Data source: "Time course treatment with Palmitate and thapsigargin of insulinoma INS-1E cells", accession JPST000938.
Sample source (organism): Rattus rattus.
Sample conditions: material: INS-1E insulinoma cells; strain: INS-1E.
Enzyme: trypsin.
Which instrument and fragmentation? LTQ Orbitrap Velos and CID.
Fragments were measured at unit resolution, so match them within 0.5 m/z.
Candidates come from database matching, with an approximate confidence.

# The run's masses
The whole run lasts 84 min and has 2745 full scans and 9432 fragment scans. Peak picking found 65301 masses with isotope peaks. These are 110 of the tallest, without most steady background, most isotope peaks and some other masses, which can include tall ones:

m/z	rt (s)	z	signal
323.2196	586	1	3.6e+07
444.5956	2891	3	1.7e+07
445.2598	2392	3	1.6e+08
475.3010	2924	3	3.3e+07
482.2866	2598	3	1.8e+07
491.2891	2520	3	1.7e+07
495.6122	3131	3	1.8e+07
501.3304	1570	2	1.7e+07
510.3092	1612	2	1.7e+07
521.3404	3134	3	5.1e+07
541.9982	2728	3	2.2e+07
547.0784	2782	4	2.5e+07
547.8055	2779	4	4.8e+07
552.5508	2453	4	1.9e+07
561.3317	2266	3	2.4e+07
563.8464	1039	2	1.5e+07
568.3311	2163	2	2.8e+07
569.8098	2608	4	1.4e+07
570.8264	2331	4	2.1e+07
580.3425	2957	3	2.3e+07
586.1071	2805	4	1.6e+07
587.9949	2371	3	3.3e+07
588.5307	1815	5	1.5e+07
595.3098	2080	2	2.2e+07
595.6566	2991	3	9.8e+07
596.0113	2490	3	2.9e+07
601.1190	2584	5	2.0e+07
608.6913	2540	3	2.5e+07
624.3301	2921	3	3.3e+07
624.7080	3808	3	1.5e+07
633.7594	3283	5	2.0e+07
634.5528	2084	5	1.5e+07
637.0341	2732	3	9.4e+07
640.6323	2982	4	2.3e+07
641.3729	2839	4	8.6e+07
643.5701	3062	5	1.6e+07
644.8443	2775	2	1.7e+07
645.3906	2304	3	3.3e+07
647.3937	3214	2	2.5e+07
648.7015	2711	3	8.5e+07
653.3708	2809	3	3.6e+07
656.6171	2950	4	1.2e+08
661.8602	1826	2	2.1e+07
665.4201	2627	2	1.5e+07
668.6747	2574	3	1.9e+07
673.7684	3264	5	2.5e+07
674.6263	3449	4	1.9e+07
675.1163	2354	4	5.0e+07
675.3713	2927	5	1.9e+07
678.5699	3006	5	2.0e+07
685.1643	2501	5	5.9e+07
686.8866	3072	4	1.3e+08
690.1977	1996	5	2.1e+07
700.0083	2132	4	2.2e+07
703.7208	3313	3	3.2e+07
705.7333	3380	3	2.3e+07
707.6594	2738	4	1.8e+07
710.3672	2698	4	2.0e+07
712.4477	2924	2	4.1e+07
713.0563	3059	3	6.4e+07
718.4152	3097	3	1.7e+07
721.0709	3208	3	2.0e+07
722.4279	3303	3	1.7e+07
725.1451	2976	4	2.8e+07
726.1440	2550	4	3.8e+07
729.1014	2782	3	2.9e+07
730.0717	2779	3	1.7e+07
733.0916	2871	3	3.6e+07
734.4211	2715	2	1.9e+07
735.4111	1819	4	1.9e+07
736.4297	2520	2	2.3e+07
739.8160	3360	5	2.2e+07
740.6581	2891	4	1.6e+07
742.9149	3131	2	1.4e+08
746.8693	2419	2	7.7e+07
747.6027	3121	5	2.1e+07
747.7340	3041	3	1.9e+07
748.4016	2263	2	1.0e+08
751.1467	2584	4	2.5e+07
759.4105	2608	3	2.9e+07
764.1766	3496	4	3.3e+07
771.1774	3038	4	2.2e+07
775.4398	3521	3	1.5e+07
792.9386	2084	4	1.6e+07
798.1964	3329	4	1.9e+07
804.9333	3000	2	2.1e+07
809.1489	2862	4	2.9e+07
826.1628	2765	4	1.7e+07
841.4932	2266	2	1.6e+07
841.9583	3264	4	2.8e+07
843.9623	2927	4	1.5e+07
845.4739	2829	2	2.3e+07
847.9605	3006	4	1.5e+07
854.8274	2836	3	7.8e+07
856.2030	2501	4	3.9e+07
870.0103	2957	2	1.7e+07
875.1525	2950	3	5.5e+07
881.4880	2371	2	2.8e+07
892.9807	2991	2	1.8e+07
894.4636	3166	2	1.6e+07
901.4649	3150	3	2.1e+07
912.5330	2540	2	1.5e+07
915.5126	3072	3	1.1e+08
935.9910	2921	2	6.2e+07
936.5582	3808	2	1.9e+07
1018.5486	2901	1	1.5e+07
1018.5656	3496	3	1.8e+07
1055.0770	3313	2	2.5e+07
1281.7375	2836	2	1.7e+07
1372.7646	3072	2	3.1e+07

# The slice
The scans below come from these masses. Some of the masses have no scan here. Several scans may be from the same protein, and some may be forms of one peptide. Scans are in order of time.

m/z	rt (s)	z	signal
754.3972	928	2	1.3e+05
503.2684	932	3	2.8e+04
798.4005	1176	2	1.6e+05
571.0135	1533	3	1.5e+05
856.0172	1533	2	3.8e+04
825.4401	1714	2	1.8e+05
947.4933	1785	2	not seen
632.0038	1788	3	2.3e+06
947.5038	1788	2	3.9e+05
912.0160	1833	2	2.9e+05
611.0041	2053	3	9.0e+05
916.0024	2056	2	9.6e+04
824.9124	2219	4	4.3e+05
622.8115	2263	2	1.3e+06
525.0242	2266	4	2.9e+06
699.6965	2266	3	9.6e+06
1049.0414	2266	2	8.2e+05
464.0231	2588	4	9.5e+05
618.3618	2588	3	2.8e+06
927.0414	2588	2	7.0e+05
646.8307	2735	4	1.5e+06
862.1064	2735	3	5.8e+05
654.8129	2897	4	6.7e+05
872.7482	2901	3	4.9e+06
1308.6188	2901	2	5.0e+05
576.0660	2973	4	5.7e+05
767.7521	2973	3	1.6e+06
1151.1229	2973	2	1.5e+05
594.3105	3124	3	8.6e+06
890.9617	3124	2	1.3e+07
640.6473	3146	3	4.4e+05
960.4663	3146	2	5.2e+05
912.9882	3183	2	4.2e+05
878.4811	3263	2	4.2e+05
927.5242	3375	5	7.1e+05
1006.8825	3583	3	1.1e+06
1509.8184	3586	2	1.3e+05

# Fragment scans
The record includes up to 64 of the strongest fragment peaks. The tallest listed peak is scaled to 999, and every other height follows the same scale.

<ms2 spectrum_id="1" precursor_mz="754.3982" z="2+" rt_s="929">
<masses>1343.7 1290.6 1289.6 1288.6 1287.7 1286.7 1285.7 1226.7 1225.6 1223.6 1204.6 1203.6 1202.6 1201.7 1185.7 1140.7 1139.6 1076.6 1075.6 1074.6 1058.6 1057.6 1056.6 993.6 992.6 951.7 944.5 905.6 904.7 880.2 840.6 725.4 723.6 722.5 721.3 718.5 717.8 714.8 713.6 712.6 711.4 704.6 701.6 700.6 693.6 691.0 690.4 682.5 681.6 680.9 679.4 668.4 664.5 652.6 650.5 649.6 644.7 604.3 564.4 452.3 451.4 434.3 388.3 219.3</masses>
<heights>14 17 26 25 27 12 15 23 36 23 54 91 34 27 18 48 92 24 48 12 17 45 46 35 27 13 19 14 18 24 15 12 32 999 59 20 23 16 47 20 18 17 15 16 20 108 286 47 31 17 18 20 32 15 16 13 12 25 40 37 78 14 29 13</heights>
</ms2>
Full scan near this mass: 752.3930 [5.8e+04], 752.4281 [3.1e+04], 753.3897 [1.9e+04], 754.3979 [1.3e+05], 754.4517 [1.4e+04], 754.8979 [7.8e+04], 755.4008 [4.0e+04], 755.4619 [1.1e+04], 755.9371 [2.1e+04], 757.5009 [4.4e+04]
Fragment ions:
y1 +K(itraq8)	451.4
y2 +L	564.4
y6	1056.6
b1 +(itraq8)-M(ox)	452.3
Putative IDs:
* (itraq8)-M(ox)SEM(ox)ELK(itraq8), probability 90%

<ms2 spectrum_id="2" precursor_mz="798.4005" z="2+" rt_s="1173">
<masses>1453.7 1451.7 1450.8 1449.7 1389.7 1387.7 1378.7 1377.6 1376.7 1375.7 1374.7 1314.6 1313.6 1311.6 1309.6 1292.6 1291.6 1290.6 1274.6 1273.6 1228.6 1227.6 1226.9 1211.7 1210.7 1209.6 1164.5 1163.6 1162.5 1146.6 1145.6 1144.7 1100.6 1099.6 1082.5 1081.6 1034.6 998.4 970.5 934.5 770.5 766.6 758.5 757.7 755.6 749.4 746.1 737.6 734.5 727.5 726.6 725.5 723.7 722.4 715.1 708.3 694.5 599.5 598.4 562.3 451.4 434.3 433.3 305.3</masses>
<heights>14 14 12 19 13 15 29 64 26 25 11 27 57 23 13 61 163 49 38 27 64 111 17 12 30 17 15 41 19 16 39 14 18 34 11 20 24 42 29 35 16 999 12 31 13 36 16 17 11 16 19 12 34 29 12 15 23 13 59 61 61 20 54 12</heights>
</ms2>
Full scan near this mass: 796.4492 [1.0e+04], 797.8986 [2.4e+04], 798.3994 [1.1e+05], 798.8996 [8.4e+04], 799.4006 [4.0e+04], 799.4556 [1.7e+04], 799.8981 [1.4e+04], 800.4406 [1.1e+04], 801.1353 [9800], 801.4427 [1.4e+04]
Fragment ions:
y1 +K(itraq8)	451.4
y2 +F	598.4
y5 +C(cam)M(ox)E	1034.6
y6 +E	1163.6
b2 +(itraq8)-QE	562.3
b3 +C(cam)	722.4
b5 +M(ox)E	998.4
a3	694.5
a5	970.5
y2+i	599.5
y6+i	1164.5
Putative IDs:
* (itraq8)-QEC(cam)M(ox)EFK(itraq8), probability 90%

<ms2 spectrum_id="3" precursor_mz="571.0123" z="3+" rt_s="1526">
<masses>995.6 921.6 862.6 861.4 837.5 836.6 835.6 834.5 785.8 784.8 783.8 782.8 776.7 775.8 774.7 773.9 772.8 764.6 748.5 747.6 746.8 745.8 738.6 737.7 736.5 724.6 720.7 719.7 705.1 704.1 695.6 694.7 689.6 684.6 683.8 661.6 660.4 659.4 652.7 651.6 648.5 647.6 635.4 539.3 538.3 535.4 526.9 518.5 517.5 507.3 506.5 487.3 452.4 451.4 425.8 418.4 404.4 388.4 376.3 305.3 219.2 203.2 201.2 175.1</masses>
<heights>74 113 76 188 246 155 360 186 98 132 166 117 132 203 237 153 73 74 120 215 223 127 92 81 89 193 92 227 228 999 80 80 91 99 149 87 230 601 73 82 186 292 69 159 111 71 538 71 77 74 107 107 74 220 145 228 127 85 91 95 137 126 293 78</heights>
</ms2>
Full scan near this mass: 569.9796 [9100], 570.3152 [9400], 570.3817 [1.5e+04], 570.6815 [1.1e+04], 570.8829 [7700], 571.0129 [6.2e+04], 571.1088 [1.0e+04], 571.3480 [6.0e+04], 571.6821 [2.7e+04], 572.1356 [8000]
Fragment ions:
y1 +R	175.1
y5	487.3
y7 +TA	659.4
y9 +SD	861.4
y10²⁺ +K(itraq8)	647.6
b1 +(itraq8)-L	418.4
b4²⁺ +K(itraq8)SD	526.9
b9²⁺	719.7
y7+i	660.4
y9+i	862.6
Putative IDs:
* (itraq8)-LK(itraq8)SDTAAAAVR, probability 99%

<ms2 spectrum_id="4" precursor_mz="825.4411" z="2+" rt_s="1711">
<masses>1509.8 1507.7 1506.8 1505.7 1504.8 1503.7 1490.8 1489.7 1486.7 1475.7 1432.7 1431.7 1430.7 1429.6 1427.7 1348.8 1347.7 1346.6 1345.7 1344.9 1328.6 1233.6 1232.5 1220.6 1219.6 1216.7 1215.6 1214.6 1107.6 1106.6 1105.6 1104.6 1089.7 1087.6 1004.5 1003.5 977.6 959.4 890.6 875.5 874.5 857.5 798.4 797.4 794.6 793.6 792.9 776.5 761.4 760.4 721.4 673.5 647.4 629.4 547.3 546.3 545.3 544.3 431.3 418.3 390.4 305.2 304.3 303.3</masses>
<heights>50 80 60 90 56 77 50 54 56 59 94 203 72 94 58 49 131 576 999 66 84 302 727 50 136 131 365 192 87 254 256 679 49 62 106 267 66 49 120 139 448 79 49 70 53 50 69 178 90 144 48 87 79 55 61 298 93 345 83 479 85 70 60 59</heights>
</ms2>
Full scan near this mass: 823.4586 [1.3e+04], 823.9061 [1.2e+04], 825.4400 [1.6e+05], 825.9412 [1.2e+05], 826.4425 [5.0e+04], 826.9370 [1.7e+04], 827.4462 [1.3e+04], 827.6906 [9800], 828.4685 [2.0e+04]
Fragment ions:
y2 +QR	303.3
y3 +Q	431.3
y4 +L	544.3
y5 +E	673.5
y6 +S	760.4
y7 +N	874.5
y8 +E	1003.5
y9 +T	1104.6
y10 +Q	1232.5
b1 +(itraq8)-L	418.3
b2 +Q	546.3
b3 +T	647.4
b4 +E	776.5
b5 +N	890.6
b6 +S	977.6
b8 +EL	1219.6
b10 +QQ	1475.7
y7-NH3	857.5
y9-NH3	1087.6
y10-H2O	1214.6
y10-NH3	1215.6
b3-H2O	629.4
b6-H2O	959.4
b7-NH3	1089.7
a1	390.4
y4+i	545.3
b2+i	547.3
y6+i	761.4
y7+i	875.5
y8+i	1004.5
y9+i	1105.6
y10-NH3+i	1216.7
b8+i	1220.6
y10+i	1233.6
Putative IDs:
* (itraq8)-LQTENSELQQR, probability 99%

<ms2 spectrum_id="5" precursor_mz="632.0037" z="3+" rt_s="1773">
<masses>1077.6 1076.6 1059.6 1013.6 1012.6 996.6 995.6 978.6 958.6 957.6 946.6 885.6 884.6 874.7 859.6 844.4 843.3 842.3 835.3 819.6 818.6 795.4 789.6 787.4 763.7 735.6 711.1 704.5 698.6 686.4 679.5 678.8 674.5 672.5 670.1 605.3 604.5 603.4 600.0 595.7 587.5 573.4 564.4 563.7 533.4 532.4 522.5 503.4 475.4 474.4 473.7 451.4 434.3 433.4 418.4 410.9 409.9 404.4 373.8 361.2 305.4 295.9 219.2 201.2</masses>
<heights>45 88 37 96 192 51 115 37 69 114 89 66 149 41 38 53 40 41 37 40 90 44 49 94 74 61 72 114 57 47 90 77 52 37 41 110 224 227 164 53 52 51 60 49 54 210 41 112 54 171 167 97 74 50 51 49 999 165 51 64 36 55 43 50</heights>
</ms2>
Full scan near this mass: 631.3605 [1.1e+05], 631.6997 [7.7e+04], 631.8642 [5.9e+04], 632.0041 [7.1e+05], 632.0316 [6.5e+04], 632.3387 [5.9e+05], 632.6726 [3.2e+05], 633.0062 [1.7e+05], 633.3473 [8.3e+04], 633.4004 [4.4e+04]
Fragment ions:
y4	474.4
y5 +E	603.4
y6 +T	704.5
y9 +QPM(ox)	1076.6
b1 +(itraq8)-E	434.3
b4 +RLD	818.6
b4²⁺	409.9
b5 +Q	946.6
b6²⁺ +P	522.5
b9²⁺ +M(ox)TE	711.1
y9-NH3	1059.6
b2-NH3	573.4
y4+i	475.4
b4+i	819.6
y9+i	1077.6
Putative IDs:
* (itraq8)-ERLDQPM(ox)TEIVSR, probability 99%

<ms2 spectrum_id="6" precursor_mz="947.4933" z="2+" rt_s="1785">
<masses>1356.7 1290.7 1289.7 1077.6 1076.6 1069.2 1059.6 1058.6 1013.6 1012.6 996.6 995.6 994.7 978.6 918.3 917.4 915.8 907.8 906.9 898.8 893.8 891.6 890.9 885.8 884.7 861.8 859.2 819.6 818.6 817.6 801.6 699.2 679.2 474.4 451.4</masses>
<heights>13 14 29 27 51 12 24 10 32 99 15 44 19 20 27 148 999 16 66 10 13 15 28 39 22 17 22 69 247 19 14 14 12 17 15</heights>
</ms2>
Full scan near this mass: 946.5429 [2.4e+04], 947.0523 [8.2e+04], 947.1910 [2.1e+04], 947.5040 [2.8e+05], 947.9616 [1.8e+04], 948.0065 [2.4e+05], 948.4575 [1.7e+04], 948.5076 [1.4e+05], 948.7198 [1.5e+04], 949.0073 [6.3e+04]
The same neutral mass as scan 5, in a different charge state and at about the same time. The peaks in common include scan 5's b4, y4 and y9.
Fragment ions:
y4	474.4
y9	1076.6
b4	818.6
y9-NH3	1059.6
b4+i	819.6
y9+i	1077.6
Putative IDs:
* (itraq8)-ERLDQPM(ox)TEIVSR, probability 60%
* none of these, probability 40%

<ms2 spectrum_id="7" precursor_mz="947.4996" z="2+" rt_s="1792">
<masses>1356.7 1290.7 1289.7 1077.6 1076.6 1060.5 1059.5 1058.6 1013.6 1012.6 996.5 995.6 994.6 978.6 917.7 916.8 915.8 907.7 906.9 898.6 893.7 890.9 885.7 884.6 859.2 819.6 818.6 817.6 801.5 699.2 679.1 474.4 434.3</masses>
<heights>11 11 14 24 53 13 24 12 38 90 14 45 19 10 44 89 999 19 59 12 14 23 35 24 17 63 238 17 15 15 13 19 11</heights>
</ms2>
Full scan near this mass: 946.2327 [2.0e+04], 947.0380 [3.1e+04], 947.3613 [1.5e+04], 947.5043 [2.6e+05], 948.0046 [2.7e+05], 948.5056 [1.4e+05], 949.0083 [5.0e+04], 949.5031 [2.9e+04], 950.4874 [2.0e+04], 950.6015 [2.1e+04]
The same neutral mass as scan 5, at another charge and at about the same time. Shared peaks include scan 5's b4, y4 and y9.
Fragment ions:
y4	474.4
y9	1076.6
b4	818.6
y9-NH3	1059.5
b4+i	819.6
y9-NH3+i	1060.5
y9+i	1077.6
Putative IDs:
* (itraq8)-ERLDQPM(ox)TEIVSR, probability 90%

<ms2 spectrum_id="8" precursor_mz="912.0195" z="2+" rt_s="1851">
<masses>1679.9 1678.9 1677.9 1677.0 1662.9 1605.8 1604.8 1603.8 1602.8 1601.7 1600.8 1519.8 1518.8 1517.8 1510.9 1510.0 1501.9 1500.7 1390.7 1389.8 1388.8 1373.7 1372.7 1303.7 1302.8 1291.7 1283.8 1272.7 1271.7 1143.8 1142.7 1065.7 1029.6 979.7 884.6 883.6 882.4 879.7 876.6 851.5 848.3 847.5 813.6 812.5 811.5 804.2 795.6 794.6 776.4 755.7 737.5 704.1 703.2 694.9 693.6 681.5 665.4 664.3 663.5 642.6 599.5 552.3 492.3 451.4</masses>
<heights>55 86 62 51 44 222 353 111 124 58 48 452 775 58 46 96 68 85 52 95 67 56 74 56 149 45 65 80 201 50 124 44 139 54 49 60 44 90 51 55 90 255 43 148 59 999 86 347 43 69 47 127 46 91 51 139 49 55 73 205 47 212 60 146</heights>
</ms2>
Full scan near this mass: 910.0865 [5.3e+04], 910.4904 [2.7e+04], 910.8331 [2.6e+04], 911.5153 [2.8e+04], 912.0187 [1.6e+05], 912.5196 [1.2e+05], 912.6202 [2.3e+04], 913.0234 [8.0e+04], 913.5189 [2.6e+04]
Fragment ions:
y1 +K(itraq8)	451.4
y2 +T	552.3
y3 +E	681.5
y4 +L	794.6
y6 +GK(itraq8)	1283.8
y6²⁺	642.6
y8 +PE	1510.0
y8²⁺	755.7
y9²⁺ +P	804.2
y10²⁺ +S	847.5
b7	1029.6
b8 +L	1142.7
b9 +E	1271.7
b10 +T	1372.7
y3-H2O	663.5
y4-H2O	776.4
y10-NH3	1677.0
y4+i	795.6
b8+i	1143.8
b9+i	1272.7
b10+i	1373.7
y8+i	1510.9
y10-NH3+i	1677.9
Putative IDs:
* (ac)-SSPPEGK(itraq8)LETK(itraq8), probability 99%

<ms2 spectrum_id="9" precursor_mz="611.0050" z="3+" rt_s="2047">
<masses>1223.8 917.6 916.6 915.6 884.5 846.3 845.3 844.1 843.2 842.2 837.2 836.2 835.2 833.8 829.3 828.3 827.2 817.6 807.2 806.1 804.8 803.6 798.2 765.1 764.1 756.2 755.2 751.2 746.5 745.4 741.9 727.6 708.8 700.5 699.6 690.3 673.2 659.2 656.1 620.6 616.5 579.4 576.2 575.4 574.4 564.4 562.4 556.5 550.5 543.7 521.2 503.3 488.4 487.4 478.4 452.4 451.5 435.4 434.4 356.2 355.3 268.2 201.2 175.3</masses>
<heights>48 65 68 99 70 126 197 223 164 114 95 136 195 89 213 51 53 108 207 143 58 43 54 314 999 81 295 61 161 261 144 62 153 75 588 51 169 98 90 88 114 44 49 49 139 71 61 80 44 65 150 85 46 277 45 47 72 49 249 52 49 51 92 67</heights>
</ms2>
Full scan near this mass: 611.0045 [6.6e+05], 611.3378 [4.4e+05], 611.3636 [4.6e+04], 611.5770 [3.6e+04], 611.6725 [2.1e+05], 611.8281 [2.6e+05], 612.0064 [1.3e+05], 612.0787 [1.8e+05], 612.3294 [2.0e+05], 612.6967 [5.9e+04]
Fragment ions:
y1 +R	175.3
y4 +ALQ	487.4
y5 +E	616.5
y6 +E	745.4
y7²⁺ +R	451.5
y11²⁺	620.6
y12²⁺ +A	656.1
y13²⁺ +S	699.6
b1 +(itraq8)-E	434.4
b2 +S	521.2
b6	817.6
b10²⁺	673.2
b11²⁺ +A	708.8
b13²⁺ +LQ	829.3
y6-H2O	727.6
y7-NH3	884.5
b2-H2O	503.3
b3-H2O	574.4
a3	564.4
b1+i	435.4
y4+i	488.4
b3-H2O+i	575.4
Putative IDs:
* (itraq8)-ESAPGALREEALQR, probability 99%

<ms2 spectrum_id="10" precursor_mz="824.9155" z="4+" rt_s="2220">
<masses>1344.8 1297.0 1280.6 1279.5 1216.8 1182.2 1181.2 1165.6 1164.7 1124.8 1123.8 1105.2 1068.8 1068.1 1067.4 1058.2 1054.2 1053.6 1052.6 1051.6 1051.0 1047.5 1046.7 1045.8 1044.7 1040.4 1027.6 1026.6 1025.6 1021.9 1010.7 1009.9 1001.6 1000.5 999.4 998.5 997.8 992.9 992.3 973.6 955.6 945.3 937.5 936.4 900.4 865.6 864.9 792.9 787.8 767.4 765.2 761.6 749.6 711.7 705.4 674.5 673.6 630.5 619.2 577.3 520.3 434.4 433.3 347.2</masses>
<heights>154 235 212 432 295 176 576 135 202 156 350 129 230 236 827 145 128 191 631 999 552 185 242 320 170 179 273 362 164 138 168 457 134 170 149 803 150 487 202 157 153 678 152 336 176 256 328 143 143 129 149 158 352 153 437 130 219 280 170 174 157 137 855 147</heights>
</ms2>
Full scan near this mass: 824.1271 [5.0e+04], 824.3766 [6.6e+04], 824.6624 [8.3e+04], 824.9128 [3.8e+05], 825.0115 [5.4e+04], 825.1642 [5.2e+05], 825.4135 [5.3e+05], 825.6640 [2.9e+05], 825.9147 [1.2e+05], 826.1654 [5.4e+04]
Fragment ions:
y3 +C(cam)K(itraq8)R	767.4
y7²⁺	765.2
y10²⁺ +C(cam)SL	945.3
y10³⁺	630.5
y11²⁺ +E	1009.9
y11³⁺	673.6
y12²⁺ +D	1067.4
y13²⁺ +I	1123.8
y13³⁺	749.6
y14²⁺ +D	1181.2
y14³⁺	787.8
y15²⁺ +A	1216.8
y16²⁺ +C(cam)	1297.0
y19³⁺ +SGQ	955.6
b1 +(itraq8)-Q	433.3
b2 +S	520.3
b3 +G	577.3
b4 +Q	705.4
b5 +C(cam)	865.6
b6 +A	936.4
b7 +D	1051.6
b8 +I	1164.7
b9 +D	1279.5
y12-H2O²⁺	1058.2
y16³⁺ or y9²⁺	864.9
b1+i	434.4
b6+i	937.5
b7+i	1052.6
b8+i	1165.6
b9+i	1280.6
Putative IDs:
* (itraq8)-QSGQC(cam)ADIDEC(cam)SLEEK(itraq8)AC(cam)K(itraq8)R, probability 99%

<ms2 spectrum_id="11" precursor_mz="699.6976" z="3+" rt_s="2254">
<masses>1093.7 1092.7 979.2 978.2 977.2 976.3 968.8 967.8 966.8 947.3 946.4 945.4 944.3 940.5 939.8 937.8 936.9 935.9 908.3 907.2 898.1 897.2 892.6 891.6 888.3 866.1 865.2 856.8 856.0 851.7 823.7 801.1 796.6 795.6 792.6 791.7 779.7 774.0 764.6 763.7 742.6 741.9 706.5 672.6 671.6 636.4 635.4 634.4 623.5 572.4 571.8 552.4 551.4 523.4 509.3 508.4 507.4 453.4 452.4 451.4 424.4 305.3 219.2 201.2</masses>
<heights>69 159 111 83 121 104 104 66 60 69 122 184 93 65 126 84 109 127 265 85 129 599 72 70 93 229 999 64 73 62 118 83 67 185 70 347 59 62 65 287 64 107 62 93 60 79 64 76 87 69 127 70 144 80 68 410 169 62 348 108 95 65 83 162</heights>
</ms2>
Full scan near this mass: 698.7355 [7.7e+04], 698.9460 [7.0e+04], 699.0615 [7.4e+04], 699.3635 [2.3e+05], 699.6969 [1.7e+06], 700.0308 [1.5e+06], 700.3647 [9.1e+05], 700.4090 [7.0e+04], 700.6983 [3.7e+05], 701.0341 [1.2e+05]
Fragment ions:
y1 +K(itraq8)	451.4
y2 +G	508.4
y3 +D	623.5
y6²⁺ +FSR	507.4
y7²⁺ +E	571.8
y8²⁺ +E	636.4
y10²⁺ +M(ox)Q	774.0
b1 +(itraq8)-F	452.4
b2 +V	551.4
b10²⁺	795.6
a1	424.4
a2	523.4
y11²⁺ or b11²⁺	823.7
b1+i	453.4
y2+i	509.3
b2+i	552.4
Putative IDs:
* (itraq8)-FVM(ox)QEEFSRDGK(itraq8), probability 99%

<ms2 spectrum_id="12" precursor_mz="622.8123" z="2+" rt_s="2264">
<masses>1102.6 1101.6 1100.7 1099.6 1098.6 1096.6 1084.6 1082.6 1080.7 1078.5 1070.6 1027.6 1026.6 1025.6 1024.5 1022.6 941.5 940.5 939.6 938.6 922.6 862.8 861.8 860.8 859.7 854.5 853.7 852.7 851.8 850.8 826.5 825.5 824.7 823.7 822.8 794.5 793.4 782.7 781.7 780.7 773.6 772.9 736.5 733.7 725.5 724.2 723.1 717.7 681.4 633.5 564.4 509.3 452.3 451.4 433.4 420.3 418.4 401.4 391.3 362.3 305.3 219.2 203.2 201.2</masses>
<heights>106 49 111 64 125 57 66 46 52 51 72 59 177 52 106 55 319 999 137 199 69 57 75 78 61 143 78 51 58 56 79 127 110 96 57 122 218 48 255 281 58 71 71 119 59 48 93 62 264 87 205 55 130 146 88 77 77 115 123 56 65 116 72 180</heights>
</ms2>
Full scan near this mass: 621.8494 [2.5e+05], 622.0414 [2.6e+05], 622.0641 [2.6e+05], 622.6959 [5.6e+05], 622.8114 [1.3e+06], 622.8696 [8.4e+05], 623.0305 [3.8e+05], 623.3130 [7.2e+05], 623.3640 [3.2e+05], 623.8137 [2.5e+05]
Fragment ions:
y3 +SER	391.3
y5 +LE	633.5
y6 +C(cam)	793.4
b1 +(itraq8)-F	452.3
b3 +C(cam)L	725.5
b4 +E	854.5
b6 +SE	1070.6
y6+i	794.5
Putative IDs:
* (itraq8)-FC(cam)LESER, probability 85%
* none of these, probability 15%

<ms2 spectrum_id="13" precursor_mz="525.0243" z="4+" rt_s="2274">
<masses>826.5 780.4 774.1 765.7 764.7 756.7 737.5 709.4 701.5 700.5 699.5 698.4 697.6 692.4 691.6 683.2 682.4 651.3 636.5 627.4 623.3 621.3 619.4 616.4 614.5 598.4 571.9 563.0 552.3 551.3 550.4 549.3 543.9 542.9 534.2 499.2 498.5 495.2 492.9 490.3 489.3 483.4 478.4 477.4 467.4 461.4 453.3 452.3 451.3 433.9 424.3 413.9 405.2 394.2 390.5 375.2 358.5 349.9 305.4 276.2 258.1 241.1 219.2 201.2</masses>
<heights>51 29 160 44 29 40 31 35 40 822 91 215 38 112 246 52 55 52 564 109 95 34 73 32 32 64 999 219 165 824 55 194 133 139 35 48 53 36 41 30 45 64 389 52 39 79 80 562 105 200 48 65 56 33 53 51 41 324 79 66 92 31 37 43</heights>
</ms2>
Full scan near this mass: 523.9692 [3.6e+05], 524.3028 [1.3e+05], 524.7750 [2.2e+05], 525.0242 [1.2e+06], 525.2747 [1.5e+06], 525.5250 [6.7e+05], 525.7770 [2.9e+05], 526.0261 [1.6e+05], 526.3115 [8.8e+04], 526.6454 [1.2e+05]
The same neutral mass as scan 11, in a different charge state and at about the same time. Shared peaks include that scan's b1, b2, y1, y3, y7²⁺, y8²⁺ and y10²⁺.
Fragment ions:
y1 +K(itraq8)	451.3
y3 +DG	623.3
y5²⁺ +SR	433.9
y7²⁺ +EF	571.9
y8²⁺ +E	636.5
y9²⁺ +Q	700.5
y10²⁺ +M(ox)	774.1
y11³⁺ +V	549.3
b1 +(itraq8)-F	452.3
b2 +V	551.3
b3 +M(ox)	698.4
b3²⁺	349.9
b4 +Q	826.5
b5²⁺ +E	478.4
b6²⁺ +E	542.9
y7-H2O²⁺	563.0
y8-H2O²⁺	627.4
b1+i	453.3
b2+i	552.3
b3+i	699.5
Putative IDs:
* (itraq8)-FVM(ox)QEEFSRDGK(itraq8), probability 99%

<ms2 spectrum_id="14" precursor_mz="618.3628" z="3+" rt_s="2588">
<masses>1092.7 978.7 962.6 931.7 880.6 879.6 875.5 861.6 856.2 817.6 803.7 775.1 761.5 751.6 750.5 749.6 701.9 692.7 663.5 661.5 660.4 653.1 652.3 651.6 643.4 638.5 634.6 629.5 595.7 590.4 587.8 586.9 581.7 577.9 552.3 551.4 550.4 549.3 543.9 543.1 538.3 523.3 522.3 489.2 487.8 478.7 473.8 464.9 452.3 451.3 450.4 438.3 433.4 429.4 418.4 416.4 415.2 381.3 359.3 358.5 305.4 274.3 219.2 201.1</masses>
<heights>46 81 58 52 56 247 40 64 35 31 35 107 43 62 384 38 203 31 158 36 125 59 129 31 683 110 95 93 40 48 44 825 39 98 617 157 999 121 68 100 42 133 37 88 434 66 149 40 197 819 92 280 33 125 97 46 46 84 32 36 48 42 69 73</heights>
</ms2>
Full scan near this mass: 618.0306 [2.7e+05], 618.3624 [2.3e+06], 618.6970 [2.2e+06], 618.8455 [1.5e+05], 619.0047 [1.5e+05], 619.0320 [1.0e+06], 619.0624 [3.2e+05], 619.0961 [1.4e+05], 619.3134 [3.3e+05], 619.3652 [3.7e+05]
Fragment ions:
y1 +K(itraq8)	451.3
y2 +V	550.4
y3 +L	663.5
y4 +S	750.5
y5 +E	879.6
y6 +V	978.7
y7 +N	1092.7
b2 +(itraq8)-FA	523.3
b3 +H	660.4
b4 +T	761.5
b4²⁺	381.3
b5 +N	875.5
b5²⁺	438.3
b6²⁺ +V	487.8
b7²⁺ +E	552.3
b9²⁺ +SL	652.3
y1-H2O	433.4
b5-H2O²⁺	429.4
b8-H2O²⁺	586.9
b9-H2O²⁺	643.4
y2+i	551.4
b3+i	661.5
y4+i	751.6
y5+i	880.6
Putative IDs:
* (itraq8)-FAHTNVESLVK(itraq8), probability 99%

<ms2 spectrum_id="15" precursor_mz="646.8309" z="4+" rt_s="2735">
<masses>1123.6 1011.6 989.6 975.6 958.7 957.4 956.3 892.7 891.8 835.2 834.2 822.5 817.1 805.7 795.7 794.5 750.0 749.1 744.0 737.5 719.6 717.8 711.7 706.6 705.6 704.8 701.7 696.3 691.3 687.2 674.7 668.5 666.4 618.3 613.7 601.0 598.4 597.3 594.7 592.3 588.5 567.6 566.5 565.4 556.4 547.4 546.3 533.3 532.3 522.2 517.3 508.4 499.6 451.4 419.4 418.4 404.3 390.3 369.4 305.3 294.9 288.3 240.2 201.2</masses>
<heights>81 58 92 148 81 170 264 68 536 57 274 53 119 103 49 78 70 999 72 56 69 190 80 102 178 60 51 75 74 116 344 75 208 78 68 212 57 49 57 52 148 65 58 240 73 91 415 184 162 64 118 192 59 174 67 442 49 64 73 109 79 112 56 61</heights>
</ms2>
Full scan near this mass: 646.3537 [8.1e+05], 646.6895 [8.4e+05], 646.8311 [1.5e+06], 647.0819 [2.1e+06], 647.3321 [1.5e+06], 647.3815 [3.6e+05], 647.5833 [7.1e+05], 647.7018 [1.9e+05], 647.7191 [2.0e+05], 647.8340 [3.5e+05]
Fragment ions:
y2 +LR	288.3
y10²⁺	705.6
y11²⁺ +S	749.1
y12²⁺ +I	805.7
y13²⁺ +G	834.2
y14²⁺ +D	891.8
y15²⁺ +E	956.3
b1 +(itraq8)-L	418.4
b2 +Q	546.3
b6	975.6
b8²⁺ +IS	588.5
b1+i	419.4
b2+i	547.4
Putative IDs:
* (itraq8)-LQQEDGISFEYHRYPELR, probability 99%

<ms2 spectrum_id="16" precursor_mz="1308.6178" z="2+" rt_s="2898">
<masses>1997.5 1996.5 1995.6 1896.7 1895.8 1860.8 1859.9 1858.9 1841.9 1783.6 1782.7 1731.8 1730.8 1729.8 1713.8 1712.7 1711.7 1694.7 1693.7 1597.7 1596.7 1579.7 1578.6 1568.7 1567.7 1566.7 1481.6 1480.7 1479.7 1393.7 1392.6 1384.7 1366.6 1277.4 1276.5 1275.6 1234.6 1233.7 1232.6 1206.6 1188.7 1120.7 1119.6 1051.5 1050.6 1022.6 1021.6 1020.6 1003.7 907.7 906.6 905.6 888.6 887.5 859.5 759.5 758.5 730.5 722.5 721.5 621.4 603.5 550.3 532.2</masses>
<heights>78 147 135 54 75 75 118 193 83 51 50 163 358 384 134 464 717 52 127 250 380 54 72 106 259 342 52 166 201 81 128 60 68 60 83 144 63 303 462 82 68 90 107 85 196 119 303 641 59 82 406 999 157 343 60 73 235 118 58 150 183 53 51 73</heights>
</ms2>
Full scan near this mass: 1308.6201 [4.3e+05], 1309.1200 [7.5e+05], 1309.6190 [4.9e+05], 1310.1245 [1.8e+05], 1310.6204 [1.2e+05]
Fragment ions:
y6	721.5
y8 +AI	905.6
y9 +D	1020.6
y11 +PD	1232.6
y12 +C(cam)	1392.6
y13 +S	1479.7
y14 +S	1566.7
y15 +Y	1729.8
y16 +E	1858.9
b3 +(itraq8)-SGT	550.3
b4 +A	621.4
b5 +H	758.5
b6 +E	887.5
b7 +Y	1050.6
b10 +SSC(cam)	1384.7
b12 +PD	1596.7
b13 +D	1711.7
b14 +A	1782.7
b15 +I	1895.8
y9-NH3	1003.7
y16-NH3	1841.9
b3-H2O	532.2
b4-H2O	603.5
b8-H2O	1119.6
b9-H2O	1206.6
b10-H2O	1366.6
b12-H2O	1578.6
b13-H2O	1693.7
a5	730.5
a6	859.5
y6+i	722.5
b5+i	759.5
y8+i	906.6
y9+i	1021.6
b7+i	1051.5
b8-H2O+i	1120.7
y11+i	1233.7
y12+i	1393.7
y13+i	1480.7
y14+i	1567.7
b12-H2O+i	1579.7
b12+i	1597.7
b13-H2O+i	1694.7
b13+i	1712.7
y15+i	1730.8
b14+i	1783.6
y16+i	1859.9
b15+i	1896.7
Putative IDs:
* (itraq8)-SGTAHEYSSC(cam)PDDAIFQSLAR, probability 99%

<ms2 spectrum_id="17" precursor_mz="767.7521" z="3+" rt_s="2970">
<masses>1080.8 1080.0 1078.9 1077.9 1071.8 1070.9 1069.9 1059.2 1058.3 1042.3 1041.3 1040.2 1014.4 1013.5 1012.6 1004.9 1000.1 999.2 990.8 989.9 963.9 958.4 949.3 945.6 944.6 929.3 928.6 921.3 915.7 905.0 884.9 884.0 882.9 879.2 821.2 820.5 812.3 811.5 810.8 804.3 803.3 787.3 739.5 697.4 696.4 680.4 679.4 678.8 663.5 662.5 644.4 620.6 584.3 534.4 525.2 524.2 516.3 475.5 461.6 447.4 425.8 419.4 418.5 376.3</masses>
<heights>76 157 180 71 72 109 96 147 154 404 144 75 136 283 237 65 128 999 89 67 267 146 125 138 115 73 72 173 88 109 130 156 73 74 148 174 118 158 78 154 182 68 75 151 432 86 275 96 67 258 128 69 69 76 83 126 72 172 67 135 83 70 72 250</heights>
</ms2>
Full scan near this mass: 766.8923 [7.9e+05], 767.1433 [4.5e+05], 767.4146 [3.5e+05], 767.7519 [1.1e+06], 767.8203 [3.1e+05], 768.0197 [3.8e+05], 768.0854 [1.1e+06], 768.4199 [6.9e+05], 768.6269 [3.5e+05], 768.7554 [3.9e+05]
Fragment ions:
y5	696.4
y6 +D	811.5
y11²⁺	820.5
y14²⁺ +ASQ	963.9
b1 +(itraq8)-A	376.3
b2 +A	447.4
b3 +S	534.4
b4 +Q	662.5
b7 +PGE	945.6
b3-H2O	516.3
b4+i	663.5
y5+i	697.4
Putative IDs:
* (itraq8)-AASQPGELK(itraq8)DW(diox)FVGR, probability 85%
* none of these, probability 15%

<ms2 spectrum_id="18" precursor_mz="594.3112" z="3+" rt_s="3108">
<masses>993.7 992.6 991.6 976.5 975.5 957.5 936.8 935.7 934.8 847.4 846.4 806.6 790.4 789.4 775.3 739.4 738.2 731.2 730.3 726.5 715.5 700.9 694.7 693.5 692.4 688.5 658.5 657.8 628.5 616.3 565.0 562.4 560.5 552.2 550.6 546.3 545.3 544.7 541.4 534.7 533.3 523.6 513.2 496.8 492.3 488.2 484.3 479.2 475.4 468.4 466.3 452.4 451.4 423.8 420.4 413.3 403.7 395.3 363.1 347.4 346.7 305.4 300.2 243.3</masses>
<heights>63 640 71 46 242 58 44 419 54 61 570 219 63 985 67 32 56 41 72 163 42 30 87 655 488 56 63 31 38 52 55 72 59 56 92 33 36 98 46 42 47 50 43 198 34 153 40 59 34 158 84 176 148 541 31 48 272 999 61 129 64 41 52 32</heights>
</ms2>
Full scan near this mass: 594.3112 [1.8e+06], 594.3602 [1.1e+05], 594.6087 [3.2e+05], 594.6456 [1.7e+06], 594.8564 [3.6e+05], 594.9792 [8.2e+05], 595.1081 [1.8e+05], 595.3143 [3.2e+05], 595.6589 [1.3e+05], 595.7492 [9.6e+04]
Fragment ions:
y4	466.3
y6 +PE	692.4
y6²⁺	346.7
y7 +P	789.4
y7²⁺	395.3
y8 +G	846.4
y8²⁺	423.8
y9 +E	975.5
b1 +(itraq8)-F	452.4
b3 +QL	693.5
b4 +L	806.6
b4²⁺	403.7
b5 +E	935.7
b5²⁺	468.4
b6 +G	992.6
b6²⁺	496.8
b9²⁺ +PPE	658.5
y9-H2O	957.5
b2-H2O	562.4
y9²⁺ or b6-H2O²⁺	488.2
y7+i	790.4
y8+i	847.4
b5+i	936.8
y9+i	976.5
b6+i	993.7
Putative IDs:
* (itraq8)-FQLLEGPPESM(ox)GR, probability 99%

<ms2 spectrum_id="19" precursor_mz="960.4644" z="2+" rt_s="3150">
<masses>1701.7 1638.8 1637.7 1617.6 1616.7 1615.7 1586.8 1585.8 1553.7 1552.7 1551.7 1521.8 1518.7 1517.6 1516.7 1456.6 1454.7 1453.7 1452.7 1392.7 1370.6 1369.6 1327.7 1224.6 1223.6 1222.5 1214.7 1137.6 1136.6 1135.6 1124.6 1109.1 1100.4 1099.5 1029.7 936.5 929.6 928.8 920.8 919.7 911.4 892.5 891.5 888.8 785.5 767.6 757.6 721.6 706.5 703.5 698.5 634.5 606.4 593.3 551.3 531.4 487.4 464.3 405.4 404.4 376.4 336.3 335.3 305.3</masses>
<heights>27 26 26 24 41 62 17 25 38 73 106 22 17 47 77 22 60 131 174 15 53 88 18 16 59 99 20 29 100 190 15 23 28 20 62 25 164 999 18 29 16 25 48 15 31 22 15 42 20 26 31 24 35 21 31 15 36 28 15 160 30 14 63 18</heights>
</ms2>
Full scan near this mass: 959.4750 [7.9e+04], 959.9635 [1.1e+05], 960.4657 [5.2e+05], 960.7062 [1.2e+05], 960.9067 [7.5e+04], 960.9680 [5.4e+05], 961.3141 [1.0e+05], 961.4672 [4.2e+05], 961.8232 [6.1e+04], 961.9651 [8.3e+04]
Fragment ions:
y2 +C(cam)R	335.3
y3 +E	464.3
y4 +E	593.3
y5 +I	706.5
y7 +GQ	891.5
y9 +PF	1135.6
y10 +S	1222.5
y11 +F	1369.6
y12 +M(ox)	1516.7
b1 +(itraq8)-V	404.4
b2 +M(ox)	551.3
b3 +F	698.5
b4 +S	785.5
b6 +PF	1029.7
b8 +GQ	1214.7
b9 +I	1327.7
b11 +EE	1585.8
b4-H2O	767.6
a1	376.4
b1+i	405.4
y7+i	892.5
y9+i	1136.6
y10+i	1223.6
y11+i	1370.6
y12+i	1517.6
b11+i	1586.8
Putative IDs:
* (itraq8)-VM(ox)FSPFGQIEEC(cam)R, probability 99%

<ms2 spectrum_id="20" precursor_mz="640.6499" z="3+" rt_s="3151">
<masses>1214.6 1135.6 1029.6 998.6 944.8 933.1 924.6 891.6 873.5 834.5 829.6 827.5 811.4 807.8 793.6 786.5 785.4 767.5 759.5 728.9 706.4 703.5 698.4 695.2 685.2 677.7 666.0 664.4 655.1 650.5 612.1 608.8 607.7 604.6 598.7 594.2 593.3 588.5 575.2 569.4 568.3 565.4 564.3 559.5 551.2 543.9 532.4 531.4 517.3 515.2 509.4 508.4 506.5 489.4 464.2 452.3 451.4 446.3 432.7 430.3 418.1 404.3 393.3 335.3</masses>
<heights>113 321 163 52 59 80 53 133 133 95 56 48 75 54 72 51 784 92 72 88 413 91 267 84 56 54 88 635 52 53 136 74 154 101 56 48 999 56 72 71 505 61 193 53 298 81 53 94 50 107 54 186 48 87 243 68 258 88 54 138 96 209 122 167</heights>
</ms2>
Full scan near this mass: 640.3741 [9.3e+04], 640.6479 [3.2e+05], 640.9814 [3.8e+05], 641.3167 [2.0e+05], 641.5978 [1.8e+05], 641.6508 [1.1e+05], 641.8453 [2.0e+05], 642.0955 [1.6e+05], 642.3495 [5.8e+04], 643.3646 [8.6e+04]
Same neutral mass as scan 19, in a different charge state and at about the same time. The peaks in common include that scan's b6, b8, y2, y3, y4, y5, y7 and y9.
Fragment ions:
y2 +C(cam)R	335.3
y3 +E	464.2
y4 +E	593.3
y5 +I	706.4
y6 +Q	834.5
y6²⁺	418.1
y7 +G	891.6
y7²⁺	446.3
y9 +PF	1135.6
y9²⁺	568.3
y10²⁺ +S	612.1
b1 +(itraq8)-V	404.3
b3 +M(ox)F	698.4
b4 +S	785.4
b4²⁺	393.3
b6 +PF	1029.6
b6²⁺	515.2
b7²⁺ +G	543.9
b8 +Q	1214.6
b8²⁺	607.7
b9²⁺ +I	664.4
b10²⁺ +E	728.9
b11²⁺ +E	793.6
b12²⁺ +C(cam)	873.5
y4-H2O	575.2
b4-H2O	767.5
y4+i	594.2
b4+i	786.5
Putative IDs:
* (itraq8)-VM(ox)FSPFGQIEEC(cam)R, probability 99%

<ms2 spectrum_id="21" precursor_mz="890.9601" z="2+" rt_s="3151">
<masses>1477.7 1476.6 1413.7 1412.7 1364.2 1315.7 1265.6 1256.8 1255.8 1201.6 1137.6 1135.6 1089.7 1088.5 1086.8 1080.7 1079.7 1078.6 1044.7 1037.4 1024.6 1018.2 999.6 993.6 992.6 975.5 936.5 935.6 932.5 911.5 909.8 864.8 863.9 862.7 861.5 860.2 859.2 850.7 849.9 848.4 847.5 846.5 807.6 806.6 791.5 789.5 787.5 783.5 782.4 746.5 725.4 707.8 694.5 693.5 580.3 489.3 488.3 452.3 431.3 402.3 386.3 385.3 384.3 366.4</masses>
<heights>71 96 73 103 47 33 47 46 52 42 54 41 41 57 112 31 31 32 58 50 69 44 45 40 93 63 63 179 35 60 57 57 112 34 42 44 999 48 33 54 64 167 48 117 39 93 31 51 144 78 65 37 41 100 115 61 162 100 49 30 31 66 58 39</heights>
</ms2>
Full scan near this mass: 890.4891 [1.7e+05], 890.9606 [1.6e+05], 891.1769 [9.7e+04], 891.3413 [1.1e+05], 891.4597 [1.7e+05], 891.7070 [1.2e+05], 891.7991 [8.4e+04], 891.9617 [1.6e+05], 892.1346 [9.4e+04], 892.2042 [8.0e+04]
The same neutral mass as scan 18, in a different charge state. Recurring here: that scan's b1, b3, b4, b5, b6, y8 and y9.
Fragment ions:
y8	846.5
y9 +E	975.5
y9²⁺	488.3
y10 +L	1088.5
y11 +L	1201.6
b1 +(itraq8)-F	452.3
b2 +Q	580.3
b3 +L	693.5
b4 +L	806.6
b5 +E	935.6
b6 +G	992.6
b7 +P	1089.7
b9 +PE	1315.7
y7 or b4-NH3	789.5
b3+i	694.5
b4+i	807.6
y8+i	847.5
b5+i	936.5
b6+i	993.6
Putative IDs:
* (itraq8)-FQLLEGPPESM(ox)GR, probability 99%

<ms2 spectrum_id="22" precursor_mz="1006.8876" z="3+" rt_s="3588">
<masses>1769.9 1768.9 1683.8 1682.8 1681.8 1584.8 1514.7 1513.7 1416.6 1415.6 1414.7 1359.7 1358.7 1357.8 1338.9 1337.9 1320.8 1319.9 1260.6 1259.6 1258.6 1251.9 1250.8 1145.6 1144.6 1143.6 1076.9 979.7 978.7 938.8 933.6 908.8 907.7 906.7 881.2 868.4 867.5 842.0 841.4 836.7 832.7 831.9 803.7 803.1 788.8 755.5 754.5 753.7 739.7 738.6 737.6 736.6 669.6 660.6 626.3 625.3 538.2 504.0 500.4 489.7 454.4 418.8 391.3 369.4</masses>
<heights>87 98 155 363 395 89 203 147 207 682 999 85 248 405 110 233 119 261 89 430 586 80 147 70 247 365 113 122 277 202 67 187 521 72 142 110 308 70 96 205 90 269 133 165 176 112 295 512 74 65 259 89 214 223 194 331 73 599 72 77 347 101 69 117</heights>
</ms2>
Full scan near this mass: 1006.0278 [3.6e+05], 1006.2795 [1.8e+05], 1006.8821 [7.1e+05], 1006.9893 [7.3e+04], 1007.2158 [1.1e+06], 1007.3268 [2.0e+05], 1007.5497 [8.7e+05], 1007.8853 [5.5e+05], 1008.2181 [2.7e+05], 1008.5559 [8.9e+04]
Fragment ions:
y3 +SER	391.3
y4 +F	538.2
y5 +S	625.3
y6 +E	754.5
y7 +L	867.5
y9 +FE	1143.6
y10 +D	1258.6
y11 +V	1357.8
y12 +G	1414.7
y13 +V	1513.7
y14 +A	1584.8
y15 +P	1681.8
y15²⁺	841.4
y16 +S	1768.9
b1 +(itraq8)-K(itraq8)	737.6
b1²⁺	369.4
b2 +V	836.7
b2²⁺	418.8
b3 +A	907.7
b3²⁺	454.4
b4²⁺ +V	504.0
b6 +PF	1250.8
b7 +S	1337.9
b7²⁺	669.6
b9²⁺ +PA	753.7
b10²⁺ +V	803.1
b11²⁺ +G	831.9
b12²⁺ +V	881.2
b13²⁺ +D	938.8
b15²⁺ +FE	1076.9
b7-H2O	1319.9
b1+i	738.6
y6+i	755.5
y7+i	868.4
b3+i	908.8
y9+i	1144.6
b6+i	1251.9
y10+i	1259.6
b7-H2O+i	1320.8
b7+i	1338.9
y11+i	1358.7
y12+i	1415.6
y15+i	1682.8
y16+i	1769.9
Putative IDs:
* (itraq8)-K(itraq8)VAVPFSPAVGVDFELESFSER, probability 99%

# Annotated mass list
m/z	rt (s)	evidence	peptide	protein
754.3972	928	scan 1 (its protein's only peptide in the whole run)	(itraq8)-M(ox)SEM(ox)ELK(itraq8)	Prrc2c (rests on one peptide)
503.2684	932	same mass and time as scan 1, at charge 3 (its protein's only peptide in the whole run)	(itraq8)-M(ox)SEM(ox)ELK(itraq8)	Prrc2c (rests on one peptide)
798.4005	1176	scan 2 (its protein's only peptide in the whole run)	(itraq8)-QEC(cam)M(ox)EFK(itraq8)	Gnat3 (rests on one peptide)
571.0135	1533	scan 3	(itraq8)-LK(itraq8)SDTAAAAVR	Uba1
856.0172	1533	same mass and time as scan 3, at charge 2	(itraq8)-LK(itraq8)SDTAAAAVR	Uba1
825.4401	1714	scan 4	(itraq8)-LQTENSELQQR	Uso1
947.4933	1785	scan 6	(itraq8)-ERLDQPM(ox)TEIVSR (uncertain)	Uba1, if the peptide is right
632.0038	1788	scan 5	(itraq8)-ERLDQPM(ox)TEIVSR	Uba1
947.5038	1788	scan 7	(itraq8)-ERLDQPM(ox)TEIVSR	Uba1
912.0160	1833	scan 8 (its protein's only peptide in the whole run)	(ac)-SSPPEGK(itraq8)LETK(itraq8)	Dap (rests on one peptide)
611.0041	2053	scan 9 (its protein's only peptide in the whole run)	(itraq8)-ESAPGALREEALQR	Ggt7 (rests on one peptide)
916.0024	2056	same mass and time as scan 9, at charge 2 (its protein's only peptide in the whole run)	(itraq8)-ESAPGALREEALQR	Ggt7 (rests on one peptide)
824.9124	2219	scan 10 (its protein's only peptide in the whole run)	(itraq8)-QSGQC(cam)ADIDEC(cam)SLEEK(itraq8)AC(cam)K(itraq8)R	Creld2 (rests on one peptide)
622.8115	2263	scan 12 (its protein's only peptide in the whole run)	(itraq8)-FC(cam)LESER	Paip1 (rests on one peptide)
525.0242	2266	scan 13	(itraq8)-FVM(ox)QEEFSRDGK(itraq8)	Pdia3
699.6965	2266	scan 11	(itraq8)-FVM(ox)QEEFSRDGK(itraq8)	Pdia3
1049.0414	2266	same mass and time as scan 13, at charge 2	(itraq8)-FVM(ox)QEEFSRDGK(itraq8)	Pdia3
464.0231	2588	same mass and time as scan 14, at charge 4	(itraq8)-FAHTNVESLVK(itraq8)	Pdia3
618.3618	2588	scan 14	(itraq8)-FAHTNVESLVK(itraq8)	Pdia3
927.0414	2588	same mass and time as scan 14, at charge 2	(itraq8)-FAHTNVESLVK(itraq8)	Pdia3
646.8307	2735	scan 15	(itraq8)-LQQEDGISFEYHRYPELR	Cpe
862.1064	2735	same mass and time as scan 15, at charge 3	(itraq8)-LQQEDGISFEYHRYPELR	Cpe
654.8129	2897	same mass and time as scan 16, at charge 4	(itraq8)-SGTAHEYSSC(cam)PDDAIFQSLAR	Cpe
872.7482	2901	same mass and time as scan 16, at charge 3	(itraq8)-SGTAHEYSSC(cam)PDDAIFQSLAR	Cpe
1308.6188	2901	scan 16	(itraq8)-SGTAHEYSSC(cam)PDDAIFQSLAR	Cpe
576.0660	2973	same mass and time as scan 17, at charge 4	(itraq8)-AASQPGELK(itraq8)DW(diox)FVGR	Cpe
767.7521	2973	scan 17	(itraq8)-AASQPGELK(itraq8)DW(diox)FVGR	Cpe
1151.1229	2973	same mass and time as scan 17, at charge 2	(itraq8)-AASQPGELK(itraq8)DW(diox)FVGR	Cpe
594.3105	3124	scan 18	(itraq8)-FQLLEGPPESM(ox)GR	Gdi1
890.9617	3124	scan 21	(itraq8)-FQLLEGPPESM(ox)GR	Gdi1
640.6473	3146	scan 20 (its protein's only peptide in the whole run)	(itraq8)-VM(ox)FSPFGQIEEC(cam)R	Celf2 (rests on one peptide)
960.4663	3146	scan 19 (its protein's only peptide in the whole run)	(itraq8)-VM(ox)FSPFGQIEEC(cam)R	Celf2 (rests on one peptide)
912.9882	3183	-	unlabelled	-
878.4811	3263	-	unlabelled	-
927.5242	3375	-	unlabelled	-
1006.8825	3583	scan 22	(itraq8)-K(itraq8)VAVPFSPAVGVDFELESFSER	Cpe
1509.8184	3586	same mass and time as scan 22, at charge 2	(itraq8)-K(itraq8)VAVPFSPAVGVDFELESFSER	Cpe

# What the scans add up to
- Scans 3, 5 and 7: 2 peptides of Ubiquitin-like modifier-activating enzyme 1 (Uba1, Q5U300, Rattus norvegicus). These scans cover residues 527-537 and 1009-1021 of its 1058 residues. Scan 6 may belong here too.
- Scans 11, 13 and 14: 2 peptides of Protein disulfide-isomerase A3 (Pdia3, P11598, Rattus norvegicus). These scans cover residues 184-194 and 336-347 of its 505 residues.
- Scans 15, 16, 17 and 22: 4 peptides of Carboxypeptidase E (Cpe, P15087, Rattus norvegicus). These scans cover residues 43-60, 165-179, 263-283 and 434-455 of its 476 residues.